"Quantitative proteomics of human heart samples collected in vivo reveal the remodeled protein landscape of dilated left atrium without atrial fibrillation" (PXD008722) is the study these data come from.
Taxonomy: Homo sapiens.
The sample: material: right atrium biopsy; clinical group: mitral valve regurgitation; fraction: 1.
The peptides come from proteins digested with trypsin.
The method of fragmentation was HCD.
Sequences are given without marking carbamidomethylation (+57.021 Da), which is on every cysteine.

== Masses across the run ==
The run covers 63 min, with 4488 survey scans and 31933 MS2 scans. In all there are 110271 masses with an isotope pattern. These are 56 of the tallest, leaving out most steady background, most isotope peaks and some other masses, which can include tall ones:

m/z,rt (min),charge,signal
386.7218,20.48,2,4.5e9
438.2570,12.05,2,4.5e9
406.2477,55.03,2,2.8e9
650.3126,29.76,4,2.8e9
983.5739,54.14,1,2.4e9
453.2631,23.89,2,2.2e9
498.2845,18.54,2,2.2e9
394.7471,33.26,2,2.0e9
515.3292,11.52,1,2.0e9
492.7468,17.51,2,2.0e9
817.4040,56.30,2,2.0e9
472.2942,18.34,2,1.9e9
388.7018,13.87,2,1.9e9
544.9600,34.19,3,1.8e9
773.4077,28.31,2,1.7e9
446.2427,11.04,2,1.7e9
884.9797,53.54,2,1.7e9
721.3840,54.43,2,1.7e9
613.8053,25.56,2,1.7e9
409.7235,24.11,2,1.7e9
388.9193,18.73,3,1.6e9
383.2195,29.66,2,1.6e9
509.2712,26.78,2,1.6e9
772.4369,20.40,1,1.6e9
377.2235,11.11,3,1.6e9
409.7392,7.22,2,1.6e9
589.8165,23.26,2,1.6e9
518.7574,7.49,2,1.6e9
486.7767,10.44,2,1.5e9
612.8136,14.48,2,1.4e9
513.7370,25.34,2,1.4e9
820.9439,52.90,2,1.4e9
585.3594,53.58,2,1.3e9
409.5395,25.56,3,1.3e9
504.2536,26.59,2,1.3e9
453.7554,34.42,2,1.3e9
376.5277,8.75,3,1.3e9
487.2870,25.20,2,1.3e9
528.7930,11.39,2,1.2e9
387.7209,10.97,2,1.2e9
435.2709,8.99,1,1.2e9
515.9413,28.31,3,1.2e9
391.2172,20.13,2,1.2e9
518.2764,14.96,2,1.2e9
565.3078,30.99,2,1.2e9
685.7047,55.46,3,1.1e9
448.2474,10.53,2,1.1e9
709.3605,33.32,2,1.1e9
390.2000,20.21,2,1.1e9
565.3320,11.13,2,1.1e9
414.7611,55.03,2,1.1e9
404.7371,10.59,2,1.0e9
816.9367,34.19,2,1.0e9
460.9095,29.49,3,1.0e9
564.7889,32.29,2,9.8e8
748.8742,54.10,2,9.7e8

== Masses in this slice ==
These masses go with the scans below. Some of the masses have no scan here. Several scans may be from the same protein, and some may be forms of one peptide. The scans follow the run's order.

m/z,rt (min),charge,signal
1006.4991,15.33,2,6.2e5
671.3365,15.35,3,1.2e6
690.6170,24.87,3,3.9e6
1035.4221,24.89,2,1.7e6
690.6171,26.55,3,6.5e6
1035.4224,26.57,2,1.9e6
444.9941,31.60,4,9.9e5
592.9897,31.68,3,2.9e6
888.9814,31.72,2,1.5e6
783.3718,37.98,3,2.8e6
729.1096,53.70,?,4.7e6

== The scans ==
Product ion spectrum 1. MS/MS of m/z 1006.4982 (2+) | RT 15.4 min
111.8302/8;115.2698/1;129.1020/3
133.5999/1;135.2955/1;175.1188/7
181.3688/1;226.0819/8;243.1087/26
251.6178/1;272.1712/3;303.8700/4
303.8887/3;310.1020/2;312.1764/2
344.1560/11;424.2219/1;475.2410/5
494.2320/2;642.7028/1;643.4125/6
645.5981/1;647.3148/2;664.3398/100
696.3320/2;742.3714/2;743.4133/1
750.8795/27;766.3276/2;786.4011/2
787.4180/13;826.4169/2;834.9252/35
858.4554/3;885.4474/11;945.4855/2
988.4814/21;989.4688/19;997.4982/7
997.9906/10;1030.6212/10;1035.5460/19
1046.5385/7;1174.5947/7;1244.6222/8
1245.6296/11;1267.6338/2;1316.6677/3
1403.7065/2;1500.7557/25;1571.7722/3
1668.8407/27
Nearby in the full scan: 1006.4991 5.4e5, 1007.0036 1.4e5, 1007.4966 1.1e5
Candidates:
1. NQTPAPSAAQTSAPSKYHR 99%
Annotated peaks:
111.8302/8 [?];115.2698/1 [?];129.1020/3 [?]
133.5999/1 [?];135.2955/1 [?];175.1188/7 [y1]
181.3688/1 [?];226.0819/8 [b2-NH3];243.1087/26 [b2]
251.6178/1 [?];272.1712/3 [?];303.8700/4 [?]
303.8887/3 [?];310.1020/2 [?];312.1764/2 [y2]
344.1560/11 [b3];424.2219/1 [int. PAPSA];475.2410/5 [y3]
494.2320/2 [b5-H2O];642.7028/1 [?];643.4125/6 [?]
645.5981/1 [?];647.3148/2 [?];664.3398/100 [?]
696.3320/2 [b7];742.3714/2 [y14-NH3^2];743.4133/1 [?]
750.8795/27 [y14^2];766.3276/2 [?];786.4011/2 [y15^2]
787.4180/13 [y6];826.4169/2 [y16-NH3^2];834.9252/35 [y16^2]
858.4554/3 [y7];885.4474/11 [y17^2];945.4855/2 [y8]
988.4814/21 [?];989.4688/19 [?];997.4982/7 [parent-H2O^2]
997.9906/10 [parent-NH3^2];1030.6212/10 [?];1035.5460/19 [?]
1046.5385/7 [y9];1174.5947/7 [y10];1244.6222/8 [?]
1245.6296/11 [y11];1267.6338/2 [?];1316.6677/3 [y12]
1403.7065/2 [y13];1500.7557/25 [y14];1571.7722/3 [?]
1668.8407/27 [y16]

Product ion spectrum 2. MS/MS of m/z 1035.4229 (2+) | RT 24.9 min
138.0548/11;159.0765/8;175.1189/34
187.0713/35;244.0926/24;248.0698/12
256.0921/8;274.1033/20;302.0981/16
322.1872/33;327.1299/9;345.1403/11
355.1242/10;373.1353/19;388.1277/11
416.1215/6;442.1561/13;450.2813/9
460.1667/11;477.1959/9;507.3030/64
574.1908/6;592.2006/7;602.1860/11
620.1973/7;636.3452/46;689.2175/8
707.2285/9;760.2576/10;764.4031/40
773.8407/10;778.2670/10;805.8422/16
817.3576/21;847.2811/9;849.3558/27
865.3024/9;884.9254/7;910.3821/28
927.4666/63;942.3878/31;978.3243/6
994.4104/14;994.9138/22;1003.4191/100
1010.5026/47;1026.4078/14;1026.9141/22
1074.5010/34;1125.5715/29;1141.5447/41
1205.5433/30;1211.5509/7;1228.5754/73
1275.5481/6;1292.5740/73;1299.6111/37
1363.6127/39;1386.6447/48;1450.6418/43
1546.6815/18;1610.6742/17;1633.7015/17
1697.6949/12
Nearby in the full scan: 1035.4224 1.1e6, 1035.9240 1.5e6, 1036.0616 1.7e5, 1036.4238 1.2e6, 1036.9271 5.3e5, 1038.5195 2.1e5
Candidates:
1. ADGESCSASMM[Oxidation]YQEGKFR 99%
Annotated peaks:
138.0548/11 [?];159.0765/8 [a2];175.1189/34 [y1]
187.0713/35 [b2];244.0926/24 [b3];248.0698/12 [int. SC]
256.0921/8 [int. GES-H2O];274.1033/20 [int. GES];302.0981/16 [int. DGE]
322.1872/33 [y2];327.1299/9 [?];345.1403/11 [a4]
355.1242/10 [b4-H2O];373.1353/19 [b4];388.1277/11 [?]
416.1215/6 [?];442.1561/13 [b5-H2O];450.2813/9 [y3]
460.1667/11 [b5];477.1959/9 [?];507.3030/64 [y4]
574.1908/6 [?];592.2006/7 [a6];602.1860/11 [b6-H2O]
620.1973/7 [b6];636.3452/46 [y5];689.2175/8 [b7-H2O]
707.2285/9 [b7];760.2576/10 [b8-H2O];764.4031/40 [y6]
773.8407/10 [y13-CH4SO^2];778.2670/10 [b8];805.8422/16 [y13^2]
817.3576/21 [y14-CH4SO^2];847.2811/9 [b9-H2O];849.3558/27 [y14^2]
865.3024/9 [b9];884.9254/7 [?];910.3821/28 [?]
927.4666/63 [y7];942.3878/31 [y16^2];978.3243/6 [b10-H2O]
994.4104/14 [?];994.9138/22 [?];1003.4191/100 [parent-CH4SO^2]
1010.5026/47 [y8-CH4SO];1026.4078/14 [parent-H2O^2];1026.9141/22 [parent-NH3^2]
1074.5010/34 [y8];1125.5715/29 [?];1141.5447/41 [y9-CH4SO]
1205.5433/30 [y9];1211.5509/7 [?];1228.5754/73 [y10-CH4SO]
1275.5481/6 [y10-NH3];1292.5740/73 [y10];1299.6111/37 [y11-CH4SO]
1363.6127/39 [y11];1386.6447/48 [y12-CH4SO];1450.6418/43 [y12]
1546.6815/18 [y13-CH4SO];1610.6742/17 [y13];1633.7015/17 [y14-CH4SO]
1697.6949/12 [y14]

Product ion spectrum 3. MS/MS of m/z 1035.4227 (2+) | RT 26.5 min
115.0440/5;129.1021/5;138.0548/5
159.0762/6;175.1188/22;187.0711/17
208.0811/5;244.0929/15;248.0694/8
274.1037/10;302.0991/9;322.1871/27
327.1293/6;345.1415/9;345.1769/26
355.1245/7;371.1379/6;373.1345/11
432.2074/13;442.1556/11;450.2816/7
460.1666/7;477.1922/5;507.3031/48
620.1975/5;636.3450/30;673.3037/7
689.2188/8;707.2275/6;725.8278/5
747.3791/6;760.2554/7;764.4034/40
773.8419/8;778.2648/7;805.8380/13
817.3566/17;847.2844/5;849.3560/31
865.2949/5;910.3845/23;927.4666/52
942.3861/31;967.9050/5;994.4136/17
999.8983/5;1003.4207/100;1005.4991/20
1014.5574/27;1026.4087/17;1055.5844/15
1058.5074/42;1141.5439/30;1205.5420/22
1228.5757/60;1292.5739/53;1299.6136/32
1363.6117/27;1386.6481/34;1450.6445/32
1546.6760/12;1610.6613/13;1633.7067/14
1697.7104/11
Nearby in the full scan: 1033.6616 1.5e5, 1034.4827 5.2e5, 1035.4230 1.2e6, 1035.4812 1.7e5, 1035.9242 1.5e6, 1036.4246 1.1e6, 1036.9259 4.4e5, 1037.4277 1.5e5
The same precursor as scan 2, but 2 min later. A modification may sit on another residue here, which would move the fragments between the two sites. Shared peaks include that scan's y10, y11, y12, y13, y13^2, y14, y14^2 and y16^2.
Candidates:
1. ADGESCSASM[Oxidation]MYQEGKFR 95%
Annotated peaks:
115.0440/5 [?];129.1021/5 [?];138.0548/5 [?]
159.0762/6 [a2];175.1188/22 [y1];187.0711/17 [b2]
208.0811/5 [?];244.0929/15 [b3];248.0694/8 [int. SC]
274.1037/10 [int. GES];302.0991/9 [int. DGE];322.1871/27 [y2]
327.1293/6 [?];345.1415/9 [a4];345.1769/26 [?]
355.1245/7 [b4-H2O];371.1379/6 [?];373.1345/11 [b4]
432.2074/13 [?];442.1556/11 [b5-H2O];450.2816/7 [y3]
460.1666/7 [b5];477.1922/5 [?];507.3031/48 [y4]
620.1975/5 [b6];636.3450/30 [y5];673.3037/7 [y11-H2O^2]
689.2188/8 [b7-H2O];707.2275/6 [b7];725.8278/5 [y12^2]
747.3791/6 [y6-NH3];760.2554/7 [b8-H2O];764.4034/40 [y6]
773.8419/8 [y13-CH4SO^2];778.2648/7 [b8];805.8380/13 [y13^2]
817.3566/17 [y14-CH4SO^2];847.2844/5 [b9-H2O];849.3560/31 [y14^2]
865.2949/5 [b9];910.3845/23 [y16-CH4SO^2];927.4666/52 [y7]
942.3861/31 [y16^2];967.9050/5 [y17-CH4SO^2];994.4136/17 [?]
999.8983/5 [y17^2];1003.4207/100 [parent-CH4SO^2];1005.4991/20 [?]
1014.5574/27 [?];1026.4087/17 [parent-H2O^2];1055.5844/15 [?]
1058.5074/42 [y8];1141.5439/30 [y9-CH4SO];1205.5420/22 [y9]
1228.5757/60 [y10-CH4SO];1292.5739/53 [y10];1299.6136/32 [y11-CH4SO]
1363.6117/27 [y11];1386.6481/34 [y12-CH4SO];1450.6445/32 [y12]
1546.6760/12 [y13-CH4SO];1610.6613/13 [y13];1633.7067/14 [y14-CH4SO]
1697.7104/11 [y14]

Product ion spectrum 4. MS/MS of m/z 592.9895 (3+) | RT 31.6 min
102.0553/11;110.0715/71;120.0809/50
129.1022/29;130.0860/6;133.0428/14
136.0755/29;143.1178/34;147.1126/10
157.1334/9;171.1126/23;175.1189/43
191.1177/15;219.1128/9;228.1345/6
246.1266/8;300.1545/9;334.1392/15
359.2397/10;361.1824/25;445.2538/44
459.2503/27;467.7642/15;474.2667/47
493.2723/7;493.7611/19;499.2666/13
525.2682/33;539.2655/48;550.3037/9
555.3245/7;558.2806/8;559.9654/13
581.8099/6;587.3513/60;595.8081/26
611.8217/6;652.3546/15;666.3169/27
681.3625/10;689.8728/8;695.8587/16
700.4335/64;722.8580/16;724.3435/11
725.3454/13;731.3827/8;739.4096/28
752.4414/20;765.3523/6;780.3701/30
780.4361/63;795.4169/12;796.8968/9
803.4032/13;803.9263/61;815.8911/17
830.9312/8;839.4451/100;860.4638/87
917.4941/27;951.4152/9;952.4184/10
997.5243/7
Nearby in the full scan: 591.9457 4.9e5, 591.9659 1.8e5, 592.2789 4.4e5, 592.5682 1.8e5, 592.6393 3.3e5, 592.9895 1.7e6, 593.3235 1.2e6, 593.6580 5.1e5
Candidates:
1. VAEVRGPAHCLLLGER 99%
Annotated peaks:
102.0553/11 [immonium E];110.0715/71 [immonium H];120.0809/50 [?]
129.1022/29 [?];130.0860/6 [?];133.0428/14 [immonium C(cam)]
136.0755/29 [?];143.1178/34 [a2];147.1126/10 [?]
157.1334/9 [?];171.1126/23 [b2];175.1189/43 [y1]
191.1177/15 [?];219.1128/9 [?];228.1345/6 [?]
246.1266/8 [?];300.1545/9 [b3];334.1392/15 [?]
359.2397/10 [?];361.1824/25 [y3];445.2538/44 [?]
459.2503/27 [b9^2];467.7642/15 [?];474.2667/47 [y4]
493.2723/7 [y13^3];493.7611/19 [?];499.2666/13 [y8^2]
525.2682/33 [?];539.2655/48 [b10^2];550.3037/9 [?]
555.3245/7 [b5];558.2806/8 [?];559.9654/13 [y15^3]
581.8099/6 [?];587.3513/60 [y5];595.8081/26 [b11^2]
611.8217/6 [y11^2];652.3546/15 [b12^2];666.3169/27 [?]
681.3625/10 [y12-NH3^2];689.8728/8 [y12^2];695.8587/16 [?]
700.4335/64 [y6];722.8580/16 [?];724.3435/11 [?]
725.3454/13 [?];731.3827/8 [?];739.4096/28 [y13^2]
752.4414/20 [a8];765.3523/6 [?];780.3701/30 [?]
780.4361/63 [b8];795.4169/12 [y14-NH3^2];796.8968/9 [?]
803.4032/13 [?];803.9263/61 [y14^2];815.8911/17 [?]
830.9312/8 [y15-NH3^2];839.4451/100 [y15^2];860.4638/87 [y7]
917.4941/27 [b9];951.4152/9 [?];952.4184/10 [?]
997.5243/7 [y8]

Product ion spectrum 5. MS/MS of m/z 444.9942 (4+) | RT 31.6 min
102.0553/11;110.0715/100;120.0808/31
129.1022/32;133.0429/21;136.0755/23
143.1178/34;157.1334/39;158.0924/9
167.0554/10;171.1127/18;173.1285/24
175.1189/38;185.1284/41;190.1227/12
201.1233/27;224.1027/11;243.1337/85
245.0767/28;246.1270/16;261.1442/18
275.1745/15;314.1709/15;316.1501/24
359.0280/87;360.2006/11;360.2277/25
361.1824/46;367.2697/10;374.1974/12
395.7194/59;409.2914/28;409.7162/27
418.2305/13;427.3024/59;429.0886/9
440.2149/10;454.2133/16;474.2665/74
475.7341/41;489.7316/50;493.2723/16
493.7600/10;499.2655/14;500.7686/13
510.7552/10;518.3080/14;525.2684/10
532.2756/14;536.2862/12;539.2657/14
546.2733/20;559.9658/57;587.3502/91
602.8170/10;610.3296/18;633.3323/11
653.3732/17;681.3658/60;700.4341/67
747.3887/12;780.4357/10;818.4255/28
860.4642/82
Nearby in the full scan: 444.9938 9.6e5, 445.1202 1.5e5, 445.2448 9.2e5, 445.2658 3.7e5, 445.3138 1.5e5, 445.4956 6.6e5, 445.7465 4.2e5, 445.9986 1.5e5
Same neutral mass as scan 4, in a different charge state and at about the same time. Shared peaks include that scan's y3, y4, y5, y6, y7, y8^2, y13^3 and y15^3.
Candidates:
1. VAEVRGPAHCLLLGER 99%
Annotated peaks:
102.0553/11 [immonium E];110.0715/100 [immonium H];120.0808/31 [?]
129.1022/32 [?];133.0429/21 [immonium C(cam)];136.0755/23 [?]
143.1178/34 [a2];157.1334/39 [?];158.0924/9 [y1-NH3]
167.0554/10 [?];171.1127/18 [b2];173.1285/24 [?]
175.1189/38 [y1];185.1284/41 [?];190.1227/12 [?]
201.1233/27 [?];224.1027/11 [?];243.1337/85 [?]
245.0767/28 [?];246.1270/16 [?];261.1442/18 [?]
275.1745/15 [?];314.1709/15 [?];316.1501/24 [?]
359.0280/87 [?];360.2006/11 [?];360.2277/25 [?]
361.1824/46 [y3];367.2697/10 [?];374.1974/12 [?]
395.7194/59 [?];409.2914/28 [?];409.7162/27 [?]
418.2305/13 [?];427.3024/59 [?];429.0886/9 [?]
440.2149/10 [?];454.2133/16 [?];474.2665/74 [y4]
475.7341/41 [?];489.7316/50 [?];493.2723/16 [y13^3]
493.7600/10 [?];499.2655/14 [y8^2];500.7686/13 [?]
510.7552/10 [?];518.3080/14 [?];525.2684/10 [?]
532.2756/14 [?];536.2862/12 [y14^3];539.2657/14 [b10^2]
546.2733/20 [?];559.9658/57 [y15^3];587.3502/91 [y5]
602.8170/10 [y11-H2O^2];610.3296/18 [?];633.3323/11 [?]
653.3732/17 [?];681.3658/60 [?];700.4341/67 [y6]
747.3887/12 [?];780.4357/10 [b8];818.4255/28 [?]
860.4642/82 [y7]

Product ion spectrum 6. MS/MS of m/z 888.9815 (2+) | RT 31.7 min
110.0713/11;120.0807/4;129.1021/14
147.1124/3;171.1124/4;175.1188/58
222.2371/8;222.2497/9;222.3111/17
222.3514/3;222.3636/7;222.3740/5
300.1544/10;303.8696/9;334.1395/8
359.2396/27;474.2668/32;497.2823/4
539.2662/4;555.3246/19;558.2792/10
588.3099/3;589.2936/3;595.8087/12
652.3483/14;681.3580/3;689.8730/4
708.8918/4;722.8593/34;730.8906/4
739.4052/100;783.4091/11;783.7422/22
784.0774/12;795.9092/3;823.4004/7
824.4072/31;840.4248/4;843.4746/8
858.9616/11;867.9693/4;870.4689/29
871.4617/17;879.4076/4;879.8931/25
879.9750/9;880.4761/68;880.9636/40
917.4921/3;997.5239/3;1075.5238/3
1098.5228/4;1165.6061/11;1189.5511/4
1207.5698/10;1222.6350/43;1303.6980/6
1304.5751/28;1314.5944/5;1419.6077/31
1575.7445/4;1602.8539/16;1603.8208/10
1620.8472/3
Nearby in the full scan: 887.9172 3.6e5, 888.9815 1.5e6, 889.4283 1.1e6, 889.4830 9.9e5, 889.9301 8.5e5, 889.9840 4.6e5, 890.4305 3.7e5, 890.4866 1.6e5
Same neutral mass as scan 5, in a different charge state and at about the same time. Recurring here: scan 5's b2, b10^2, y1 and y4.
Candidates:
1. VAEVRGPAHCLLLGER 99%
Annotated peaks:
110.0713/11 [immonium H];120.0807/4 [?];129.1021/14 [?]
147.1124/3 [?];171.1124/4 [b2];175.1188/58 [y1]
222.2371/8 [?];222.2497/9 [?];222.3111/17 [?]
222.3514/3 [?];222.3636/7 [?];222.3740/5 [?]
300.1544/10 [b3];303.8696/9 [?];334.1395/8 [?]
359.2396/27 [?];474.2668/32 [y4];497.2823/4 [?]
539.2662/4 [b10^2];555.3246/19 [b5];558.2792/10 [?]
588.3099/3 [?];589.2936/3 [?];595.8087/12 [b11^2]
652.3483/14 [b12^2];681.3580/3 [y12-NH3^2];689.8730/4 [y12^2]
708.8918/4 [b13^2];722.8593/34 [?];730.8906/4 [y13-NH3^2]
739.4052/100 [y13^2];783.4091/11 [?];783.7422/22 [?]
784.0774/12 [?];795.9092/3 [?];823.4004/7 [?]
824.4072/31 [?];840.4248/4 [?];843.4746/8 [?]
858.9616/11 [?];867.9693/4 [?];870.4689/29 [?]
871.4617/17 [?];879.4076/4 [?];879.8931/25 [?]
879.9750/9 [parent-H2O^2];880.4761/68 [?];880.9636/40 [?]
917.4921/3 [b9];997.5239/3 [y8];1075.5238/3 [?]
1098.5228/4 [?];1165.6061/11 [y10];1189.5511/4 [?]
1207.5698/10 [?];1222.6350/43 [y11];1303.6980/6 [b12]
1304.5751/28 [?];1314.5944/5 [?];1419.6077/31 [?]
1575.7445/4 [?];1602.8539/16 [b15];1603.8208/10 [?]
1620.8472/3 [?]

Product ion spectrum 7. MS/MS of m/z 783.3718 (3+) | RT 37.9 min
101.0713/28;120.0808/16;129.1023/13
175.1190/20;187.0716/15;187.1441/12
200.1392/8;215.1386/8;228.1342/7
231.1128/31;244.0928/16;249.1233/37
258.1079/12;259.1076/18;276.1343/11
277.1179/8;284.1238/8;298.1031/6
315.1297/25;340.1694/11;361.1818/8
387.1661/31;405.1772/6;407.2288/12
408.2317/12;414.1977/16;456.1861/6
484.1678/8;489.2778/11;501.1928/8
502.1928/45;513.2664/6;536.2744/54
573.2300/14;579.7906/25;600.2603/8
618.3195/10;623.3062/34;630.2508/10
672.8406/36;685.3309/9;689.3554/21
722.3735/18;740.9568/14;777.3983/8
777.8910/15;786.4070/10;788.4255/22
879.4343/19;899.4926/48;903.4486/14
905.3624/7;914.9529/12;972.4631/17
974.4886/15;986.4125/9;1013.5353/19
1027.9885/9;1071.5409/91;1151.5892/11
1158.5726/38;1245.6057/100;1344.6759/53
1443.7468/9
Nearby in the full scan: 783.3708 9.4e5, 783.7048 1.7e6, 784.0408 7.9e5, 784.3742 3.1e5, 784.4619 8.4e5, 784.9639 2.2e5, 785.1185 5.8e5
Candidates:
1. EFQDAGEQVVSSPADVAEKADR 99%
Annotated peaks:
101.0713/28 [immonium Q];120.0808/16 [immonium F];129.1023/13 [?]
175.1190/20 [y1];187.0716/15 [int. DA];187.1441/12 [?]
200.1392/8 [int. KA];215.1386/8 [?];228.1342/7 [int. QV]
231.1128/31 [?];244.0928/16 [int. QD];249.1233/37 [a2]
258.1079/12 [int. EQ];259.1076/18 [b2-H2O];276.1343/11 [int. FQ]
277.1179/8 [b2];284.1238/8 [int. PAD];298.1031/6 [?]
315.1297/25 [int. QDA];340.1694/11 [?];361.1818/8 [y3]
387.1661/31 [b3-H2O];405.1772/6 [b3];407.2288/12 [?]
408.2317/12 [?];414.1977/16 [int. GEQV];456.1861/6 [?]
484.1678/8 [?];489.2778/11 [y4];501.1928/8 [?]
502.1928/45 [b4-H2O];513.2664/6 [?];536.2744/54 [y10^2]
573.2300/14 [b5-H2O];579.7906/25 [y11^2];600.2603/8 [?]
618.3195/10 [y5];623.3062/34 [y12^2];630.2508/10 [b6-H2O]
672.8406/36 [y13^2];685.3309/9 [?];689.3554/21 [y6]
722.3735/18 [y14^2];740.9568/14 [?];777.3983/8 [y15-H2O^2]
777.8910/15 [y15-NH3^2];786.4070/10 [y15^2];788.4255/22 [y7]
879.4343/19 [y17^2];899.4926/48 [?];903.4486/14 [y8]
905.3624/7 [b8];914.9529/12 [y18^2];972.4631/17 [y19^2]
974.4886/15 [y9];986.4125/9 [b9-H2O];1013.5353/19 [?]
1027.9885/9 [y20-NH3^2];1071.5409/91 [y10];1151.5892/11 [?]
1158.5726/38 [y11];1245.6057/100 [y12];1344.6759/53 [y13]
1443.7468/9 [y14]

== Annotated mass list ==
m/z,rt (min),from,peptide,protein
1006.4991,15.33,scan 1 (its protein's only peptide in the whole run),NQTPAPSAAQTSAPSKYHR,DIP2B (rests on one peptide)
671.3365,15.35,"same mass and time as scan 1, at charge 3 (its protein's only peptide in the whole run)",NQTPAPSAAQTSAPSKYHR,DIP2B (rests on one peptide)
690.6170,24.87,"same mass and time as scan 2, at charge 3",ADGESCSASMM[Oxidation]YQEGKFR,SERPINC1
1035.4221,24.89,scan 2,ADGESCSASMM[Oxidation]YQEGKFR,SERPINC1
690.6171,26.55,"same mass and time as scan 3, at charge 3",ADGESCSASM[Oxidation]MYQEGKFR,SERPINC1
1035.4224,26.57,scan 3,ADGESCSASM[Oxidation]MYQEGKFR,SERPINC1
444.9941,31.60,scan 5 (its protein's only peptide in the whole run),VAEVRGPAHCLLLGER,QPRT (rests on one peptide)
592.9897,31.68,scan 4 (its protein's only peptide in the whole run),VAEVRGPAHCLLLGER,QPRT (rests on one peptide)
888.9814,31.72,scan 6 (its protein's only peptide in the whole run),VAEVRGPAHCLLLGER,QPRT (rests on one peptide)
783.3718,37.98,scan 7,EFQDAGEQVVSSPADVAEKADR,HIBADH
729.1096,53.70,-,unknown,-